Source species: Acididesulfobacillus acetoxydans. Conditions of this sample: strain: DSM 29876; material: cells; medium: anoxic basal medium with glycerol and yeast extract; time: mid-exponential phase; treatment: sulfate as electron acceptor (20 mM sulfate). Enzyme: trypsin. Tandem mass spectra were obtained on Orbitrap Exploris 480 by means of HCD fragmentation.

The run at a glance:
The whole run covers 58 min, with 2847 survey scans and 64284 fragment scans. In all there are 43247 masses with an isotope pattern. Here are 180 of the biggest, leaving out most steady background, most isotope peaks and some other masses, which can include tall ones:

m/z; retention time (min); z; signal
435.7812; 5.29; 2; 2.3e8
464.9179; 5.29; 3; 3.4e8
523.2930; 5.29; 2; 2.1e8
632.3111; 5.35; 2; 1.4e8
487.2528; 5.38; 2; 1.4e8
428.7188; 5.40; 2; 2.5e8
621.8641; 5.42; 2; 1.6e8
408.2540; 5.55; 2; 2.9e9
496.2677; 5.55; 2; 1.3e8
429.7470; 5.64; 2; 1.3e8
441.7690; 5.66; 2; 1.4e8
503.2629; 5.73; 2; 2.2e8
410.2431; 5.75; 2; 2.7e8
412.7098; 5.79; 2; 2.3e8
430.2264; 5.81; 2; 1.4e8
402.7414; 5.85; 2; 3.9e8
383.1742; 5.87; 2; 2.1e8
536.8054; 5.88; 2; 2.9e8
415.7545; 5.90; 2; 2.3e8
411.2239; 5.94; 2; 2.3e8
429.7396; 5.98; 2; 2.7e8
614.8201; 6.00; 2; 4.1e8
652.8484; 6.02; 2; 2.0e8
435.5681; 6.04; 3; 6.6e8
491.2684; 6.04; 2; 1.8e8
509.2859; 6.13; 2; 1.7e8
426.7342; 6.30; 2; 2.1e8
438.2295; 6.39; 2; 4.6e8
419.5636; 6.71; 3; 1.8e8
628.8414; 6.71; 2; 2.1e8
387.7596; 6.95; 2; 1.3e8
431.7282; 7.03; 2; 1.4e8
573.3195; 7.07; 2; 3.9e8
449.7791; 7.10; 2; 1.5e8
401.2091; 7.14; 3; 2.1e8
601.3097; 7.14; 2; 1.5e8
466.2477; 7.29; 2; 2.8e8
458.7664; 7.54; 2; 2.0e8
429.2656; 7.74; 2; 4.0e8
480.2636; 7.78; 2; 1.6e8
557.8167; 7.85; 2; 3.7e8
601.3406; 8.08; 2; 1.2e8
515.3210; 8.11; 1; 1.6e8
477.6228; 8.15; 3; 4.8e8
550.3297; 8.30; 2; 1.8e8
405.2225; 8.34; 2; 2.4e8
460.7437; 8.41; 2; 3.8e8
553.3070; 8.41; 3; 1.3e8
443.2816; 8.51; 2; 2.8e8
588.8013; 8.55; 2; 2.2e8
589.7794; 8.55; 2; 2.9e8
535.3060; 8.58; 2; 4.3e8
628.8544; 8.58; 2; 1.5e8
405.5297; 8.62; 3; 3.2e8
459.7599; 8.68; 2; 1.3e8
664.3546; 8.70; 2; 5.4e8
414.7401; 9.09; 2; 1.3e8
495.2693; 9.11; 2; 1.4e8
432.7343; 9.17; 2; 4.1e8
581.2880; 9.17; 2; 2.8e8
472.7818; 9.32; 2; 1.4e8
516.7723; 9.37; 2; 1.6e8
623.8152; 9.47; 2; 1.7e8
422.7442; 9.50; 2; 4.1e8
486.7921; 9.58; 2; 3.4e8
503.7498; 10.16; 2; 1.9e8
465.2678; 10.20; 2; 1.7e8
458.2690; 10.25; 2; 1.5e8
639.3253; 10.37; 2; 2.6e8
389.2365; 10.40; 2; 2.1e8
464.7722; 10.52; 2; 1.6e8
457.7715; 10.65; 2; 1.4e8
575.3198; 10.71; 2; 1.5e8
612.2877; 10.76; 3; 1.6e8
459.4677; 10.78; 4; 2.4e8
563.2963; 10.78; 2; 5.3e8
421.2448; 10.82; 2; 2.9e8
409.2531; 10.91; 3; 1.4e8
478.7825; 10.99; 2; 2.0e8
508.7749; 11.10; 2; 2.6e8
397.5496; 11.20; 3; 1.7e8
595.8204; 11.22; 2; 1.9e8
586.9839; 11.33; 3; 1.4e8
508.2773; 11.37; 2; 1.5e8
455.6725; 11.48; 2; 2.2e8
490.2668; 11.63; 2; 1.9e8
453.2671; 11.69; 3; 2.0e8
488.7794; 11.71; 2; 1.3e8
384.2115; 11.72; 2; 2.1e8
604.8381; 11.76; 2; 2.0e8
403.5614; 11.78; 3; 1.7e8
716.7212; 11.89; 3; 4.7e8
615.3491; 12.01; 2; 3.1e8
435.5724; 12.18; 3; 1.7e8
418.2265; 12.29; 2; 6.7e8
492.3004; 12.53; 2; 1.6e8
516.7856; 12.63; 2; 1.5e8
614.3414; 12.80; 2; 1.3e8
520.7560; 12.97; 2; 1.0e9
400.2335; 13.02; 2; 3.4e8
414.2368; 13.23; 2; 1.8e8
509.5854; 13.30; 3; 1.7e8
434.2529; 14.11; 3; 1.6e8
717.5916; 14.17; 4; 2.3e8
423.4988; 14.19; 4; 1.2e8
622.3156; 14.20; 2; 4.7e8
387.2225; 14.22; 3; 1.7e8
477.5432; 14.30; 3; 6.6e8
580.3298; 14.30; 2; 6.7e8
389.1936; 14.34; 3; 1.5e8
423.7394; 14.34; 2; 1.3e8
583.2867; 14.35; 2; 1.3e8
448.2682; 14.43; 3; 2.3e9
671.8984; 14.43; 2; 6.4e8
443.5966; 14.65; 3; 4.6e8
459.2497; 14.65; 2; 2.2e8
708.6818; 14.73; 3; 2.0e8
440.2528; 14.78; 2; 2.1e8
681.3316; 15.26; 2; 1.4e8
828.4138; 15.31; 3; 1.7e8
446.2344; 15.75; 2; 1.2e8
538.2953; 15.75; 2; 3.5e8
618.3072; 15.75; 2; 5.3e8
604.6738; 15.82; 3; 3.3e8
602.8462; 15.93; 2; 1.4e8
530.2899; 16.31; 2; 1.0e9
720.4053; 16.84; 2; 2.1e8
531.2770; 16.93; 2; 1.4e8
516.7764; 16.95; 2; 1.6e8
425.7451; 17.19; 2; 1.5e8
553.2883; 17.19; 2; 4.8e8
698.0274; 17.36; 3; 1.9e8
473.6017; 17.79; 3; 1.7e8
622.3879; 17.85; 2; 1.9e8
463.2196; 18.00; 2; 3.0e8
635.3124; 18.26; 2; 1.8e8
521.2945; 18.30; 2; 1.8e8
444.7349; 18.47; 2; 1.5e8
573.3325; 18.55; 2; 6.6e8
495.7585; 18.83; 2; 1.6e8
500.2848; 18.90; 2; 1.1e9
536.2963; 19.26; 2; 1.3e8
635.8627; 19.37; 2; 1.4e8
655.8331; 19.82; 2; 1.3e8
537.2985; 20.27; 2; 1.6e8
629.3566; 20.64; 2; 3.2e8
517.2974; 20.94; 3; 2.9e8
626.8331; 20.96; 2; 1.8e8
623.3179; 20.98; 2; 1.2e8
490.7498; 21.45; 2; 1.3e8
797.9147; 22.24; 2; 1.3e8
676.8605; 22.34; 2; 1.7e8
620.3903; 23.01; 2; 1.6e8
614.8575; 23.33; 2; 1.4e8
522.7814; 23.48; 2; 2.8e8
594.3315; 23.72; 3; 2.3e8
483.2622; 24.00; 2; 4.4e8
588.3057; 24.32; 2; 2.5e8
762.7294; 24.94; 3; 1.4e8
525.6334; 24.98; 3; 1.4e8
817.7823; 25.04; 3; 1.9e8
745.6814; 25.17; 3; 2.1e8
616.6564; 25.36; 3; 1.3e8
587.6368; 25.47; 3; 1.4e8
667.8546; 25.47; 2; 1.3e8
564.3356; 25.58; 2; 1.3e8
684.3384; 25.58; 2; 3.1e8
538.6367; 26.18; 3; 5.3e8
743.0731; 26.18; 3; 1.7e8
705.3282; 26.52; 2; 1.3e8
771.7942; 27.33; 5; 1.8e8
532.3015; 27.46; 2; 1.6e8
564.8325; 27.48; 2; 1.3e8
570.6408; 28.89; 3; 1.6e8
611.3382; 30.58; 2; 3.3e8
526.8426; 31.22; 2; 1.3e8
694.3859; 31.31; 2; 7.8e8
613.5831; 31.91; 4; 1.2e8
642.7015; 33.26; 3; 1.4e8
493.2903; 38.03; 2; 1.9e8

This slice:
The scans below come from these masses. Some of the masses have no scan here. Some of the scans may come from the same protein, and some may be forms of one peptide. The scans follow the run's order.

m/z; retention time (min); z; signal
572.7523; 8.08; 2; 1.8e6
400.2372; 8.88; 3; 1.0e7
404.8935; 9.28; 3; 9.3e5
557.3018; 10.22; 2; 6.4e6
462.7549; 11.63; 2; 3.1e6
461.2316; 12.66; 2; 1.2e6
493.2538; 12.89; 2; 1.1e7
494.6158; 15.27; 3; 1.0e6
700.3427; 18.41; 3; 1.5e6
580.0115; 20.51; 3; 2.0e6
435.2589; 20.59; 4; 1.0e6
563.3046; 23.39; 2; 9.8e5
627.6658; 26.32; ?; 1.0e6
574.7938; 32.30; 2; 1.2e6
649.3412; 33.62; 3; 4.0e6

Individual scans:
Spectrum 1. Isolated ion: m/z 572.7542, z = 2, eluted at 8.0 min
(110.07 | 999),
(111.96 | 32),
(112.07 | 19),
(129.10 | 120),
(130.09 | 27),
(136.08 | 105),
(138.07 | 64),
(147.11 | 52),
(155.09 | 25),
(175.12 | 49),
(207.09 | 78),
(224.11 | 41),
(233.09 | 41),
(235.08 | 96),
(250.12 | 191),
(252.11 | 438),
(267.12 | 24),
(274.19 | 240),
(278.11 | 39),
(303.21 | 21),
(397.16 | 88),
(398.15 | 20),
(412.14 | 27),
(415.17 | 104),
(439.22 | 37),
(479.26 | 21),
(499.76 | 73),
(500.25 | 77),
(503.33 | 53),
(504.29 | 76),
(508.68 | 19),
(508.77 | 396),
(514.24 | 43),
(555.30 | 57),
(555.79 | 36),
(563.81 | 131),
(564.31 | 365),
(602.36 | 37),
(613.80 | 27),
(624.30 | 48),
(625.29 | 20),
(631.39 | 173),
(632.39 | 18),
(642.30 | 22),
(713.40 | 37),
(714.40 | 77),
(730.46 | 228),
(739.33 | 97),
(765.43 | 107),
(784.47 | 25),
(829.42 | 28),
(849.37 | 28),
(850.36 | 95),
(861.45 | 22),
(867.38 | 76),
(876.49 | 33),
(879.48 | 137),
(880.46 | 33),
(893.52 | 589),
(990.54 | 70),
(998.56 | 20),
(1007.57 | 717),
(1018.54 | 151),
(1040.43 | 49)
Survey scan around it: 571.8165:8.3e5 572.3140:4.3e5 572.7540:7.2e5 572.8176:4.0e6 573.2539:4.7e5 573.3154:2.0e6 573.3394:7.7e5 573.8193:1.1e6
Fragment matches: 250.12 -> a2, 129.10 -> y1-H2O, 136.08 -> imm. Y, 739.33 -> y6, 850.36 -> y7-NH3, 867.38 -> y7, 147.11 -> y1, 624.30 -> y5, 278.11 -> b2, 439.22 -> y3, 849.37 -> y7-H2O, 130.09 -> y1-NH3
Shortlist:
1. NYQDGQYEK (0.90)
From: Aldehyde ferredoxin oxidoreductase (DEACI_1279, A0A8S0XB11)
Likely co-fragmented peptide: HNYVQSIRK/2 at m/z 572.82, with 252.11 -> b2, 303.21 -> y2, 415.17 -> b3, 503.33 -> y4, 514.24 -> b4, 631.39 -> y5, 642.30 -> b5, 730.46 -> y6, 893.52 -> y7, 1007.57 -> y8

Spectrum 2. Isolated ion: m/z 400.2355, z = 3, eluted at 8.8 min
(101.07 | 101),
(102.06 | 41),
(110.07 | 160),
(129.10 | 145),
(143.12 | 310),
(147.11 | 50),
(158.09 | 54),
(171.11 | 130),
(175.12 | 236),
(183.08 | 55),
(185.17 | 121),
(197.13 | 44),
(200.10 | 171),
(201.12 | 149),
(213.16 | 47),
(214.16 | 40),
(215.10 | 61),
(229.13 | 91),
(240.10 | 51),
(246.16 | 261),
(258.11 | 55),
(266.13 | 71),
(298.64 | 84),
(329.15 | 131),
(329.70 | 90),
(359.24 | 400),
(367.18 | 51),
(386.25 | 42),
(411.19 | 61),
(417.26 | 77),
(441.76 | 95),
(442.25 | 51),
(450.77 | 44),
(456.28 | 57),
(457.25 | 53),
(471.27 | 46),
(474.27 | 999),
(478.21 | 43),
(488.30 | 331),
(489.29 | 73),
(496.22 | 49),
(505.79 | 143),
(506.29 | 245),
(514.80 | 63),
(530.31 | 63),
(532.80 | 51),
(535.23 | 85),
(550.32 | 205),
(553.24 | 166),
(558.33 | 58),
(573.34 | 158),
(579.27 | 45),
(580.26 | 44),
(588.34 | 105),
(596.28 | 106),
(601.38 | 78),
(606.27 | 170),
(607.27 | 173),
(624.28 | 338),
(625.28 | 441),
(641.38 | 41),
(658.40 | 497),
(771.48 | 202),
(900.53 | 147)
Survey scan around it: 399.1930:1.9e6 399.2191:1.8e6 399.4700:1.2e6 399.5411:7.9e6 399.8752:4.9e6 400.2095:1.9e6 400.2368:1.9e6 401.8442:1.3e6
Fragment matches: 658.40 -> y6, 488.30 -> y4, 143.12 -> a2, 506.29 -> y9-NH3++, 550.32 -> y10++, 771.48 -> y7, 900.53 -> y8, 129.10 -> y1-H2O, 505.79 -> y9-H2O++, 329.15 -> AQE internal, 171.11 -> b2, 101.07 -> imm. Q, 441.76 -> y8-H2O++, 329.70 -> y6++, 601.38 -> y5, 417.26 -> y3, 514.80 -> y9++, 411.19 -> b4-NH3, 442.25 -> y8-NH3++, 147.11 -> y1, 471.27 -> y4-NH3, 450.77 -> y8++, 386.25 -> y7++, 641.38 -> y6-NH3, 102.06 -> imm. E
Shortlist:
1. VAQEIGIANRK (0.99)
From: Small acid-soluble spore protein, alpha/beta-type, conserved site (DEACI_0850, A0A8S0X0S5)

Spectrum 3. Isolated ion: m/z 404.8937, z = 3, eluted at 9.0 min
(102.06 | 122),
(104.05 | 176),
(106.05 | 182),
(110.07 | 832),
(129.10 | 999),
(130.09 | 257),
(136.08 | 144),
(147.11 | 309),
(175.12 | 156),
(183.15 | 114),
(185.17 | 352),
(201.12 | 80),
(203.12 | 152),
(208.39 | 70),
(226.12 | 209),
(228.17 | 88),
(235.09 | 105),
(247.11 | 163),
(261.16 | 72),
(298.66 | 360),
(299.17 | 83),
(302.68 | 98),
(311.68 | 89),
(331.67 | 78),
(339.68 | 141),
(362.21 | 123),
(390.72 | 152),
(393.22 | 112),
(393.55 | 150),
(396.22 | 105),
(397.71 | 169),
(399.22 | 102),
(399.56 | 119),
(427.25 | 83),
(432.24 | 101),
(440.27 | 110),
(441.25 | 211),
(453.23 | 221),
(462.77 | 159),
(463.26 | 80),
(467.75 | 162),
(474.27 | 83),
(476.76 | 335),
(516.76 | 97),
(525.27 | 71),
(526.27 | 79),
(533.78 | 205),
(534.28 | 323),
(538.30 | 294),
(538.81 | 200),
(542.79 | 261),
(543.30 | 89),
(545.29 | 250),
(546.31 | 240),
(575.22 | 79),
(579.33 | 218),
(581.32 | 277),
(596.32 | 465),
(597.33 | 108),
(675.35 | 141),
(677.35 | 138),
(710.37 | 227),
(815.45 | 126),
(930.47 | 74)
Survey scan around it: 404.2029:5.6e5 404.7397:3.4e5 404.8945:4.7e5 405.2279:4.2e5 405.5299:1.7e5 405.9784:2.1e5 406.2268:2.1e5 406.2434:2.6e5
Fragment matches: 129.10 -> y1-H2O, 110.07 -> imm. H, 476.76 -> b8++, 147.11 -> y1, 538.30 -> y9++, 130.09 -> y1-NH3, 441.25 -> b7++, 533.78 -> b9++, 467.75 -> b8-H2O++, 203.12 -> b3-NH3++, 390.72 -> b6++, 399.56 -> precursor-NH3+++ 13C, 399.22 -> precursor-NH3+++, 432.24 -> b7-H2O++, 474.27 -> y8++, 930.47 -> y8-NH3, 261.16 -> y2, 525.27 -> b9-NH3++
Shortlist:
1. HKRFPNTANK (0.98)
From: Small acid-soluble spore protein, alpha/beta-type, conserved site (DEACI_0850, A0A8S0X0S5)

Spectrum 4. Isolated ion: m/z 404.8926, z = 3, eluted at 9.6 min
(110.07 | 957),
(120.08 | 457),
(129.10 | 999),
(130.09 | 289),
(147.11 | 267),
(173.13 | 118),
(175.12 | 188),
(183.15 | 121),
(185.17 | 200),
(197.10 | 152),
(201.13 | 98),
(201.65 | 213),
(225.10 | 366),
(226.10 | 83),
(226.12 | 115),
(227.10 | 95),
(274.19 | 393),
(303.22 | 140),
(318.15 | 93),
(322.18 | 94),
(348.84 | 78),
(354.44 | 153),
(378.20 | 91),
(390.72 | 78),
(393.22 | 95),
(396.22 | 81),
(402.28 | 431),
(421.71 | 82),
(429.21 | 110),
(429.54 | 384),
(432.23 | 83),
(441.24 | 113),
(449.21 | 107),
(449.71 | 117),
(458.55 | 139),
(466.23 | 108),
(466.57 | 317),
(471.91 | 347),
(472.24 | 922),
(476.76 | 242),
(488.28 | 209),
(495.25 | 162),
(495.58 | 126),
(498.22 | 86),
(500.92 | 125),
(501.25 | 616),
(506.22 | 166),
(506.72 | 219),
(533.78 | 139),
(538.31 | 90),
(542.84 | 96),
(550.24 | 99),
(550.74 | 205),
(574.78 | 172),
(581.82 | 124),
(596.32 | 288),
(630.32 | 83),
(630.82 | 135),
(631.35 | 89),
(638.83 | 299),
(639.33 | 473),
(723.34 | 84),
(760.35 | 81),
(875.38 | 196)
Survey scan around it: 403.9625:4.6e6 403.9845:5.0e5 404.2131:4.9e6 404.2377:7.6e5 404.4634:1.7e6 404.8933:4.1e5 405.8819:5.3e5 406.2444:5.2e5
The same precursor as scan 3. Shared peaks include that scan's b6++, b7++, b8++, b9++, y1 and y9++.
Fragment matches: 129.10 -> y1-H2O, 110.07 -> imm. H, 120.08 -> imm. F, 130.09 -> y1-NH3, 147.11 -> y1, 476.76 -> b8++, 533.78 -> b9++, 441.24 -> b7++, 538.31 -> y9++, 432.23 -> b7-H2O++, 390.72 -> b6++
Shortlist:
1. HKRFPNTANK (0.95)
From: Small acid-soluble spore protein, alpha/beta-type, conserved site (DEACI_0850, A0A8S0X0S5)

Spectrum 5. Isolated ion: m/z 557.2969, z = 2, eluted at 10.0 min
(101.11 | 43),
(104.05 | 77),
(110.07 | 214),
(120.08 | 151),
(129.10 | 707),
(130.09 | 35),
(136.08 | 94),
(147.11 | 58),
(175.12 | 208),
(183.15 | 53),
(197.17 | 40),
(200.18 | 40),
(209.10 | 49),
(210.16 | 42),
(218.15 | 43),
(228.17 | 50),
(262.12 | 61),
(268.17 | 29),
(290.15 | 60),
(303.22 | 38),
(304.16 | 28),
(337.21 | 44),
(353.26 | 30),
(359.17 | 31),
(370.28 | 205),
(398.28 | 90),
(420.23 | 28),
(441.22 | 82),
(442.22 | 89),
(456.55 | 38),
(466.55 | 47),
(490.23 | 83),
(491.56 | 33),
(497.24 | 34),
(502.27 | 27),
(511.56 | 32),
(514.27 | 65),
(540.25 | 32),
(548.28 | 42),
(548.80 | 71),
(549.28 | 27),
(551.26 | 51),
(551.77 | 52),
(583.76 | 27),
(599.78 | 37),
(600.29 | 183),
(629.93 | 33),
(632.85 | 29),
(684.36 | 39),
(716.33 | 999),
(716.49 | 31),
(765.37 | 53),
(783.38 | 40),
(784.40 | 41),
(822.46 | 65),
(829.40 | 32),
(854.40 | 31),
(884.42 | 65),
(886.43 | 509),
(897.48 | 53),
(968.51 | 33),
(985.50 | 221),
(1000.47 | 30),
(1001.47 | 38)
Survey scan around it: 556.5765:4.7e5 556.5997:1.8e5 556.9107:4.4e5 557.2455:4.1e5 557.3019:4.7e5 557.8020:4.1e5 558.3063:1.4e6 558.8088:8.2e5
Fragment matches: 716.33 -> y6, 886.43 -> y8, 985.50 -> y9, 175.12 -> y1, 370.28 -> a4, 398.28 -> b4, 490.23 -> y4, 290.15 -> y2, 228.17 -> b2, 101.11 -> a1, 210.16 -> b2-H2O, 200.18 -> a2, 829.40 -> y7, 268.17 -> b3-NH3
Shortlist:
1. KVGIPEAEDR (0.90)
From: ABC transporter (DEACI_2836, A0A8S0VXQ4)

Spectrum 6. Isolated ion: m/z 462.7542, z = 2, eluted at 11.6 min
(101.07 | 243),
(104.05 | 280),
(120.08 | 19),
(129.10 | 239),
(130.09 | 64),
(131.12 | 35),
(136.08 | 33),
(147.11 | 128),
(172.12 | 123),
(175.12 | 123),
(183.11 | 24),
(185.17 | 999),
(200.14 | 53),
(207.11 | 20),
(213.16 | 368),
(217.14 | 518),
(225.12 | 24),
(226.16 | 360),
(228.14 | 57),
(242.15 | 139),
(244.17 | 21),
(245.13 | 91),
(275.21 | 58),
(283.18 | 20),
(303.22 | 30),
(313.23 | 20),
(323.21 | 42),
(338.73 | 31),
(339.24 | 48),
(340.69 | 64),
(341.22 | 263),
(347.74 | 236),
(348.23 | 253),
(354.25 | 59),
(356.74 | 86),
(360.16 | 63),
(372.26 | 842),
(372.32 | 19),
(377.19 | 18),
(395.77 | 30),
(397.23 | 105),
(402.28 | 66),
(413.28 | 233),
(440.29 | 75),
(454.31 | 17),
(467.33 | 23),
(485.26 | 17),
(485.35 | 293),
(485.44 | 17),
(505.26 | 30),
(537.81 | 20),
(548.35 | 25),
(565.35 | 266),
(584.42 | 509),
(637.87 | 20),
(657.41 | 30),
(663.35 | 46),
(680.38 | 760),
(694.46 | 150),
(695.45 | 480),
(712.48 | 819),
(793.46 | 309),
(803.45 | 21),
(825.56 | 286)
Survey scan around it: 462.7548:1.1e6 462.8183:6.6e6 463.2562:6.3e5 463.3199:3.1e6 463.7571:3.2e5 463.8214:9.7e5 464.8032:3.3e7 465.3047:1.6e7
Fragment matches: 680.38 -> y5, 217.14 -> a2, 793.46 -> y6, 104.05 -> imm. M, 565.35 -> y4, 175.12 -> y1, 397.23 -> y6++, 245.13 -> b2, 402.28 -> y3, 340.69 -> y5++, 360.16 -> b3, 663.35 -> y5-NH3, 136.08 -> imm. Y, 303.22 -> y2, 283.18 -> y4++
Shortlist:
1. MLDYVKR (0.99)
From: Aldehyde ferredoxin oxidoreductase (DEACI_1279, A0A8S0XB11)
Likely co-fragmented peptide: VLQVLPKK/2 at m/z 462.82, with 147.11 -> y1, 213.16 -> b2, 275.21 -> y2, 341.22 -> b3, 372.26 -> y3, 440.29 -> b4, 485.35 -> y4, 584.42 -> y5, 712.48 -> y6, 825.56 -> y7

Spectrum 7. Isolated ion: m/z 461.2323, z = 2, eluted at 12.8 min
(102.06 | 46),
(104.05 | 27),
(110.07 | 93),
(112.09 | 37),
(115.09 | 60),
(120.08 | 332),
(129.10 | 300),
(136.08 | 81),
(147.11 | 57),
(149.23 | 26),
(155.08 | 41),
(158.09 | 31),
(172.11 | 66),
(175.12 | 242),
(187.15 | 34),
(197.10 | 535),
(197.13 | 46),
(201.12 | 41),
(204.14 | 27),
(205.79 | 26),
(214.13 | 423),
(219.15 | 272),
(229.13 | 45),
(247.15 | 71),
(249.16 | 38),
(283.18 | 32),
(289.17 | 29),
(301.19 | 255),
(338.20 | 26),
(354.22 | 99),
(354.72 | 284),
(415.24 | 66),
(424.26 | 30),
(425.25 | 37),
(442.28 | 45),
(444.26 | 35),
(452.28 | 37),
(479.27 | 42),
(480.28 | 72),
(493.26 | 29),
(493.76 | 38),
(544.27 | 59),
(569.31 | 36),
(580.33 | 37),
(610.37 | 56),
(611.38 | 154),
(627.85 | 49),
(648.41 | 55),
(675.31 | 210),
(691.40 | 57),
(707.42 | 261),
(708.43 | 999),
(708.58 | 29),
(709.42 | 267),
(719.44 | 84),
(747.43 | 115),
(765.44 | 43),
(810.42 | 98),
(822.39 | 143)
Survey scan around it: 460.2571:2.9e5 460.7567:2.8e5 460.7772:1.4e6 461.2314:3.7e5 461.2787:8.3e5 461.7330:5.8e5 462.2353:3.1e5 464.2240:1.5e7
Fragment matches: 120.08 -> imm. F, 129.10 -> y1-H2O, 219.15 -> a2, 301.19 -> y3, 675.31 -> y6, 822.39 -> y7, 247.15 -> b2, 415.24 -> y4, 544.27 -> y5, 147.11 -> y1, 102.06 -> imm. E, 229.13 -> b2-H2O, 283.18 -> y3-H2O, 204.14 -> y2, 104.05 -> imm. M
Shortlist:
1. VFMENPGK (0.99)
From: Stage 0 sporulation protein A homolog (DEACI_2843, A0A8S0X633)

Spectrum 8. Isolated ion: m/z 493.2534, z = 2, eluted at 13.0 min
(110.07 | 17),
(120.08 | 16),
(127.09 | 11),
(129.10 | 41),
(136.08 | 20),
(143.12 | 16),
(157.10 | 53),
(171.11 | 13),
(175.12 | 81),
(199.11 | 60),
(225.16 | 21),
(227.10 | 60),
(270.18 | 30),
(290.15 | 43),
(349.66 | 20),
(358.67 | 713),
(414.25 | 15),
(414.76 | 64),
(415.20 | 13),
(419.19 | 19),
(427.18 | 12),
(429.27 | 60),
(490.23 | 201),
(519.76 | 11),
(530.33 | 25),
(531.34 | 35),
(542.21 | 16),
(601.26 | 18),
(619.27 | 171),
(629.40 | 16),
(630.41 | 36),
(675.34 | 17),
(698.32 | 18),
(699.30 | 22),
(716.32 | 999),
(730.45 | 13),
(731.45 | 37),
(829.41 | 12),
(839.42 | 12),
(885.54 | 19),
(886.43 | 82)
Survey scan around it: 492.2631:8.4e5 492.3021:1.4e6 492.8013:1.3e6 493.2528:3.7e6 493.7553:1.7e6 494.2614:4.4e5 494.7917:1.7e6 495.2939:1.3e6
Compared with scan 5, the neutral mass is about 128.09 Da lighter. Recurring here: that scan's y1, y2, y4, y6, y7 and y8. Moved by the same mass: that scan's b4 to 270.18 (b3 here).
Fragment matches: 716.32 -> y6, 358.67 -> y6++, 490.23 -> y4, 619.27 -> y5, 886.43 -> y8, 175.12 -> y1, 199.11 -> PE-CO internal, 227.10 -> PE internal, 157.10 -> b2, 290.15 -> y2, 129.10 -> a2, 270.18 -> b3, 699.30 -> y6-NH3, 349.66 -> y6-H2O++, 419.19 -> y3, 698.32 -> y6-H2O, 601.26 -> y5-H2O, 143.12 -> GI-CO internal, 542.21 -> PEAED internal, 415.20 -> y7++, 171.11 -> GI internal, 427.18 -> PEAE internal, 829.41 -> y7
Shortlist:
1. VGIPEAEDR (0.99)
From: ABC transporter (DEACI_2836, A0A8S0VXQ4)

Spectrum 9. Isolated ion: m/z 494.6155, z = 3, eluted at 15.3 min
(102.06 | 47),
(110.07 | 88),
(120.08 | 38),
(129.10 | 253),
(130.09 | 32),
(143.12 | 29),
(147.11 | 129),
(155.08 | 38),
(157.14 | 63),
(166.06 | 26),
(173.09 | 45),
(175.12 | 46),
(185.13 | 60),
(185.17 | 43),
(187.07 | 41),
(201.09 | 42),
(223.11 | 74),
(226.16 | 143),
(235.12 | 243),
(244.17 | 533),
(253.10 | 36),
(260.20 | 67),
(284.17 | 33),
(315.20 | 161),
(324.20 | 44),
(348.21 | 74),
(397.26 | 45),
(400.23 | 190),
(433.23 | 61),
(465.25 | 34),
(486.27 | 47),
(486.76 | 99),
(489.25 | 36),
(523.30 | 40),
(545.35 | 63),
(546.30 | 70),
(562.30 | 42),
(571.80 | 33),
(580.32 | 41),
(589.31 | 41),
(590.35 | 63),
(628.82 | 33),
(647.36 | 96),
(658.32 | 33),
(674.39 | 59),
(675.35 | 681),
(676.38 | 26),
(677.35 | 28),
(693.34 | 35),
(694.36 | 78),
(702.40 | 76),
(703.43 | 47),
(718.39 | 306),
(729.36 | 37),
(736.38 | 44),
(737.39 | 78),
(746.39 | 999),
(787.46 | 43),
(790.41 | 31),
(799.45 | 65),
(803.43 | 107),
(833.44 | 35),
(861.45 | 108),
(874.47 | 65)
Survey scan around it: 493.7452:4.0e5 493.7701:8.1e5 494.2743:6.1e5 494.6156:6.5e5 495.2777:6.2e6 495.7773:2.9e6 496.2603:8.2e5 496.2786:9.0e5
Fragment matches: 129.10 -> y1-H2O, 147.11 -> y1, 110.07 -> imm. H, 694.36 -> y7, 185.17 -> a2, 562.30 -> b5, 580.32 -> y6, 523.30 -> y5, 465.25 -> b4, 284.17 -> y2, 130.09 -> y1-NH3, 677.35 -> y7-NH3
Shortlist:
1. VLHDPLLNGPAAHK (0.90)
From: Aldehyde ferredoxin oxidoreductase (DEACI_1279, A0A8S0XB11)
Likely co-fragmented peptide: RFEIEAPK/2 at m/z 495.28, with 244.17 -> y2, 315.20 -> y3, 433.23 -> b3, 546.30 -> b4, 675.35 -> b5, 746.39 -> b6, 833.44 -> y7

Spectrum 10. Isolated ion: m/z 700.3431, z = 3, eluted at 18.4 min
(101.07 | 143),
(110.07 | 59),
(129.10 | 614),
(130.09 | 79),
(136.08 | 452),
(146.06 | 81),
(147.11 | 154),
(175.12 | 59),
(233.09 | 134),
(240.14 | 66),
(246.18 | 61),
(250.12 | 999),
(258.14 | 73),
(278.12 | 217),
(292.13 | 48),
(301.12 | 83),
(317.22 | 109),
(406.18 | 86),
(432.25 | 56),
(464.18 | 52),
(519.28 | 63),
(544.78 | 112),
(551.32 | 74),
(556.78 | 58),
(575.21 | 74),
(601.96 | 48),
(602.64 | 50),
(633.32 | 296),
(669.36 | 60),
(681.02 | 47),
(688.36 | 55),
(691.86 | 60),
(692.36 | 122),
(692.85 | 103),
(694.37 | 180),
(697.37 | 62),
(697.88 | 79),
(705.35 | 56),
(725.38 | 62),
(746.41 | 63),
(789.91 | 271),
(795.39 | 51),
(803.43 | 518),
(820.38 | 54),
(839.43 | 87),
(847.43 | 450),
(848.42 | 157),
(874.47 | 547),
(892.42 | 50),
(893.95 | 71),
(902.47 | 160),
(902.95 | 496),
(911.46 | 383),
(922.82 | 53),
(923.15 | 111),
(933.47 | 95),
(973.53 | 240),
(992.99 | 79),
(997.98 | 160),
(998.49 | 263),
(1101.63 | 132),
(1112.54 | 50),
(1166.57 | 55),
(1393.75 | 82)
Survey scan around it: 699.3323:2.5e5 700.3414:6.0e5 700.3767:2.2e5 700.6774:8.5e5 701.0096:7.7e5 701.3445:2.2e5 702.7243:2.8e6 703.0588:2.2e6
Compared with scan 1, this peptide measures about 954.51 Da heavier. Shared peaks include that scan's b2 and y1. Moved by the same mass: that scan's y3 to 1393.75 (y13 here).
Fragment matches: 250.12 -> a2, 129.10 -> y1-H2O, 874.47 -> y9, 803.43 -> y8, 902.95 -> y17-NH3++, 136.08 -> imm. Y, 847.43 -> y16++, 911.46 -> y17++, 633.32 -> y6, 789.91 -> y15++, 973.53 -> y10, 278.12 -> b2, 147.11 -> y1, 101.07 -> imm. Q, 1101.63 -> y11, 317.22 -> y3, 406.18 -> b3, 301.12 -> QDG internal, 1393.75 -> y13, 992.99 -> y18++, 130.09 -> y1-NH3, 551.32 -> y11++, 258.14 -> EK internal, 240.14 -> EK-H2O internal, 746.41 -> y7, 519.28 -> y5, 697.37 -> y13++, 246.18 -> y2, 432.25 -> y4, 464.18 -> YQDG internal, 292.13 -> YQ internal
Shortlist:
1. NYQDGQYEKVAGINSDAVK (0.99)
From: Aldehyde ferredoxin oxidoreductase (DEACI_1279, A0A8S0XB11)

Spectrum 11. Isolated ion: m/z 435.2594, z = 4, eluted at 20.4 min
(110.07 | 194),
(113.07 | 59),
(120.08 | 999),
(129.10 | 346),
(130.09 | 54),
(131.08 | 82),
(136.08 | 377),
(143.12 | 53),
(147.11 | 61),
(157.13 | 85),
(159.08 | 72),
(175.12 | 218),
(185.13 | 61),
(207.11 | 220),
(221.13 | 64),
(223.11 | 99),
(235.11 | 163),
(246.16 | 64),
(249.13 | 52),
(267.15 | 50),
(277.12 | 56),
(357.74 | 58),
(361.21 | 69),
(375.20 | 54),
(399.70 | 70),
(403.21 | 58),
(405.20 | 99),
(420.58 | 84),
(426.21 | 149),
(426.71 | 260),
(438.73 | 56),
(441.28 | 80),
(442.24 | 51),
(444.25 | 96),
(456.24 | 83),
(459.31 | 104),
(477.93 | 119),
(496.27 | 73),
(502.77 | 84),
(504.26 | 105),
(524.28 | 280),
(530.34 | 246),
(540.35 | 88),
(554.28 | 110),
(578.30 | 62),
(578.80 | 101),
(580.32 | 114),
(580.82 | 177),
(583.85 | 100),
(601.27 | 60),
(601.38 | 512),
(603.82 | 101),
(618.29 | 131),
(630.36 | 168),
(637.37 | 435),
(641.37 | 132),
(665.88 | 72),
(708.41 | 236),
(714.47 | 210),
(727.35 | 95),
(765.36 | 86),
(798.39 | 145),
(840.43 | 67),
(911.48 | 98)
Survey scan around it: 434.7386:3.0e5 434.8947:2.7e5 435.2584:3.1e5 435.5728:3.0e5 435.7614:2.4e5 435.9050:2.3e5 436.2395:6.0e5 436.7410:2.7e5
Fragment matches: 601.38 -> y6, 530.34 -> y5, 175.12 -> y1, 714.47 -> y7, 504.26 -> b10-NH3++, 459.31 -> y4, 911.48 -> b9, 157.13 -> a2, 456.24 -> b9++, 185.13 -> b2, 357.74 -> y7++
Shortlist:
1. IAGRQDVGNLLAAGVKR (0.90)
From: Aldehyde ferredoxin oxidoreductase (DEACI_1279, A0A8S0XB11)

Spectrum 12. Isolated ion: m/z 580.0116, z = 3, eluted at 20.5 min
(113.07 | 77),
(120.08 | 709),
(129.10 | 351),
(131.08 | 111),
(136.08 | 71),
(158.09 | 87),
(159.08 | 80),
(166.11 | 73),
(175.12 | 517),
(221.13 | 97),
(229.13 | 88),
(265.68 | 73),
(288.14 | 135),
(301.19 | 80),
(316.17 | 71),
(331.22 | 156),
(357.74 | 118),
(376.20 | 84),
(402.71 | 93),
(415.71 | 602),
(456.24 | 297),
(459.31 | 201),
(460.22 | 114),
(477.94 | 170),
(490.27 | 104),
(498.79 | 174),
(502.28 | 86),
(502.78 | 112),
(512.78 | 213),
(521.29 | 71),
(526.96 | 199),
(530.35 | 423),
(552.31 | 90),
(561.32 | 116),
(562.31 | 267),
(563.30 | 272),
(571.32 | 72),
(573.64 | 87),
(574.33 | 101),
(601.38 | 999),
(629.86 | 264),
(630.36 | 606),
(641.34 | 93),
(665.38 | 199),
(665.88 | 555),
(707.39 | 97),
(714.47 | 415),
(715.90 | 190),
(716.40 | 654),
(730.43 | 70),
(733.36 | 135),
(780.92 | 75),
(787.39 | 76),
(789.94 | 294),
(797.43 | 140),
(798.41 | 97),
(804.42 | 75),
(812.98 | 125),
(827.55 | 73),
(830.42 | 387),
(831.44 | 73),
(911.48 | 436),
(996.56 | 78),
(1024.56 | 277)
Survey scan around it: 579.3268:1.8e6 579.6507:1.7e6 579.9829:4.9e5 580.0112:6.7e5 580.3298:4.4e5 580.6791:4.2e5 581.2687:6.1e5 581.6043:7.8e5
The same neutral mass as scan 11, at another charge and at about the same time. Recurring here: that scan's b9, b9++, y1, y4, y5, y6, y7 and y7++.
Fragment matches: 601.38 -> y6, 175.12 -> y1, 911.48 -> b9, 530.35 -> y5, 714.47 -> y7, 456.24 -> b9++, 1024.56 -> b10, 512.78 -> b10++, 459.31 -> y4, 797.43 -> b8, 812.98 -> y16++, 357.74 -> y7++, 574.33 -> precursor-NH3+++, 641.34 -> b6, 158.09 -> y1-NH3, 301.19 -> y6++, 996.56 -> a10, 265.68 -> y5++, 827.55 -> y8
Shortlist:
1. IAGRQDVGNLLAAGVKR (0.99)
From: Aldehyde ferredoxin oxidoreductase (DEACI_1279, A0A8S0XB11)

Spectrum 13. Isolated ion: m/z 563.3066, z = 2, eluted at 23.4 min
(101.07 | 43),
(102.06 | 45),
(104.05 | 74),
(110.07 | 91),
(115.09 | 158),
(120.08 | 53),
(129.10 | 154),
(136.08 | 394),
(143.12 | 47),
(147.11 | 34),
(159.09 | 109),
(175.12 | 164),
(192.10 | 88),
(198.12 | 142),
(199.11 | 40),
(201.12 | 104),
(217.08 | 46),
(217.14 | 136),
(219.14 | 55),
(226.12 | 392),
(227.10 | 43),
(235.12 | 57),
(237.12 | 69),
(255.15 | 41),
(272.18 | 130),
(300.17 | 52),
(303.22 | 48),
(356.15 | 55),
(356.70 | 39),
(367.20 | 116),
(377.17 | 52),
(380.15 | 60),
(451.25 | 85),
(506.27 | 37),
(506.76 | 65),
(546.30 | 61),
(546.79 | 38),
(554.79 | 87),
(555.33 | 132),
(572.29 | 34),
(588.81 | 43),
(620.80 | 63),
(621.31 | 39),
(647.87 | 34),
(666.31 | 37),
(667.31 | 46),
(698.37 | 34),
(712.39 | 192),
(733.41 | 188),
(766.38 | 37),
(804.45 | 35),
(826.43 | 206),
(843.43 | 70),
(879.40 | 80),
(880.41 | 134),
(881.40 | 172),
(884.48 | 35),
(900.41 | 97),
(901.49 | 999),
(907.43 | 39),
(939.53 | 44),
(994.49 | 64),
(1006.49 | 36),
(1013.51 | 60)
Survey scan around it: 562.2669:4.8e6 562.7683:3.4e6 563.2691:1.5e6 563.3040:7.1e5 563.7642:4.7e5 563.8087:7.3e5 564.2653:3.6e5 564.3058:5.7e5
Fragment matches: 826.43 -> y7, 712.39 -> y6, 175.12 -> y1, 272.18 -> a2, 159.09 -> imm. W, 110.07 -> imm. H, 554.79 -> precursor-NH3++, 120.08 -> imm. F, 300.17 -> b2, 939.53 -> y8, 356.70 -> y6++
Shortlist:
1. WLNPGHFVR (0.95)
From: ABC transporter (DEACI_2836, A0A8S0VXQ4)

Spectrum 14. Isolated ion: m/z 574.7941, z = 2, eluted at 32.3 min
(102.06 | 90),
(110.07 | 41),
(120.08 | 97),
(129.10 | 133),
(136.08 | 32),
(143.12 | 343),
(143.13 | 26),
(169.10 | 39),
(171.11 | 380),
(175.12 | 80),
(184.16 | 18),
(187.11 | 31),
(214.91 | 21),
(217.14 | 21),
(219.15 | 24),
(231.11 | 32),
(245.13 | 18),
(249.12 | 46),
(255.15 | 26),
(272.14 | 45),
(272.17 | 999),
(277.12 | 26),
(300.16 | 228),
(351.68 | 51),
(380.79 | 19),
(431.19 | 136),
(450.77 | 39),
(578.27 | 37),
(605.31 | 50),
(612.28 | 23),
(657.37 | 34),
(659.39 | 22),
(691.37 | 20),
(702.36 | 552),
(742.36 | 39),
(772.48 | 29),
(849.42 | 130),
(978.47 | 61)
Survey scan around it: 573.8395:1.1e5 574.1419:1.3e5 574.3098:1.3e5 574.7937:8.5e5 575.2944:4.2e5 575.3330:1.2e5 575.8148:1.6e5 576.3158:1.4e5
Fragment matches: 272.17 -> y2, 702.36 -> y6, 171.11 -> b2, 143.12 -> a2, 300.16 -> b3, 431.19 -> PAFD internal, 849.42 -> y7, 120.08 -> imm. F, 102.06 -> imm. E, 175.12 -> y1, 978.47 -> y8, 351.68 -> y6++, 605.31 -> y5, 249.12 -> EF-CO internal, 169.10 -> PA internal, 277.12 -> EF internal, 217.14 -> FP-CO internal, 245.13 -> FP internal
Shortlist:
1. GLEFPAFDPR (0.99)
From: Aldehyde ferredoxin oxidoreductase (DEACI_1279, A0A8S0XB11)

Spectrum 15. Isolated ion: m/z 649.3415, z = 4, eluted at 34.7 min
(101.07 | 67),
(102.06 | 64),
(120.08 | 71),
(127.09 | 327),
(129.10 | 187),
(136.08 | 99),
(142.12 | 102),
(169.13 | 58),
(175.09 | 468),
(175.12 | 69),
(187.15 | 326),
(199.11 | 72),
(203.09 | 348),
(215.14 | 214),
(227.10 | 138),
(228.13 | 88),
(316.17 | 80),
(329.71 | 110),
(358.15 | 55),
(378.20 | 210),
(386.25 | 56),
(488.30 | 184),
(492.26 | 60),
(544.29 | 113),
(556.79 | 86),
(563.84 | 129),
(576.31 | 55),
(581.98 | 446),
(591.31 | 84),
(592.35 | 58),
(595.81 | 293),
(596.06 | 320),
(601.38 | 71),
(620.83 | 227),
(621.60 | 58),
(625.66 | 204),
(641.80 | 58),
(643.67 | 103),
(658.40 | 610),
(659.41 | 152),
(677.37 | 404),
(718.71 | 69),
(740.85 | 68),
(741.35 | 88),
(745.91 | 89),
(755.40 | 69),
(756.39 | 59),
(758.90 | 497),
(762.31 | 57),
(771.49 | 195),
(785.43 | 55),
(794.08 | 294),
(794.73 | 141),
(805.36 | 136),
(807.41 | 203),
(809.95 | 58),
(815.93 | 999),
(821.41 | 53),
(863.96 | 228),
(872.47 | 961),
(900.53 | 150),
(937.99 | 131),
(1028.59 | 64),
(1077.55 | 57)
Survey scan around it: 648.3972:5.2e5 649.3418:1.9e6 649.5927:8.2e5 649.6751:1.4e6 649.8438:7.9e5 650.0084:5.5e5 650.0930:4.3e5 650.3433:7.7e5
Relative to scan 2, this peptide measures about 1395.65 Da heavier. Recurring here: that scan's y4, y5, y6, y6++, y7, y7++ and y8.
Fragment matches: 658.40 -> y6, 187.15 -> a2, 596.06 -> y20++++ 13C, 794.08 -> y20+++, 595.81 -> y20++++, 215.14 -> b2, 771.49 -> y7, 129.10 -> y1-H2O, 488.30 -> y4, 900.53 -> y8, 329.71 -> y6++, 136.08 -> imm. Y, 745.91 -> y13++, 601.38 -> y5, 120.08 -> imm. F, 718.71 -> y18+++, 101.07 -> imm. Q, 102.06 -> imm. E, 1028.59 -> y9, 809.95 -> y14++, 1077.55 -> y18++, 762.31 -> PEMEQF internal, 386.25 -> y7++, 358.15 -> PEM internal
Shortlist:
1. LTPEMEQFKYEVAQEIGIANRK (0.90)
From: Small acid-soluble spore protein, alpha/beta-type, conserved site (DEACI_0850, A0A8S0X0S5)

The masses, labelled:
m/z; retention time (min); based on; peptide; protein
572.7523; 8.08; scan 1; NYQDGQYEK; Aldehyde ferredoxin oxidoreductase (A0A8S0XB11)
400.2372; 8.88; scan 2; VAQEIGIANRK; Small acid-soluble spore protein, alpha/beta-type, conserved site (A0A8S0X0S5)
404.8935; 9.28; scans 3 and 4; HKRFPNTANK; Small acid-soluble spore protein, alpha/beta-type, conserved site (A0A8S0X0S5)
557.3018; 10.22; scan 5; KVGIPEAEDR; ABC transporter (A0A8S0VXQ4)
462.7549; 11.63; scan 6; MLDYVKR; Aldehyde ferredoxin oxidoreductase (A0A8S0XB11)
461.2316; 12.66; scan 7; VFMENPGK; Stage 0 sporulation protein A homolog (A0A8S0X633)
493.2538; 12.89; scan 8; VGIPEAEDR; ABC transporter (A0A8S0VXQ4)
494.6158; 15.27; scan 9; VLHDPLLNGPAAHK; Aldehyde ferredoxin oxidoreductase (A0A8S0XB11)
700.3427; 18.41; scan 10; NYQDGQYEKVAGINSDAVK; Aldehyde ferredoxin oxidoreductase (A0A8S0XB11)
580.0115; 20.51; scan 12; IAGRQDVGNLLAAGVKR; Aldehyde ferredoxin oxidoreductase (A0A8S0XB11)
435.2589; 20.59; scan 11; IAGRQDVGNLLAAGVKR; Aldehyde ferredoxin oxidoreductase (A0A8S0XB11)
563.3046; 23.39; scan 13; WLNPGHFVR; ABC transporter (A0A8S0VXQ4)
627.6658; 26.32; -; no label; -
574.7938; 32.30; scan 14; GLEFPAFDPR; Aldehyde ferredoxin oxidoreductase (A0A8S0XB11)
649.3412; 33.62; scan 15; LTPEMEQFKYEVAQEIGIANRK; Small acid-soluble spore protein, alpha/beta-type, conserved site (A0A8S0X0S5)

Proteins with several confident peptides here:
- Scans 1, 6, 9, 10, 11, 12 and 14: 6 peptides of Aldehyde ferredoxin oxidoreductase (DEACI_1279, A0A8S0XB11). These scans cover residues 259-277, 373-396, 412-421 and 539-552 of its 599 residues.
- Scans 2, 3, 4 and 15: 3 peptides of Small acid-soluble spore protein, alpha/beta-type, conserved site (DEACI_0850, A0A8S0X0S5). These scans cover residues 11-42 of its 42 residues.
- Scans 5, 8 and 13: 3 peptides of ABC transporter (DEACI_2836, A0A8S0VXQ4). These scans cover residues 139-148 and 309-317 of its 323 residues.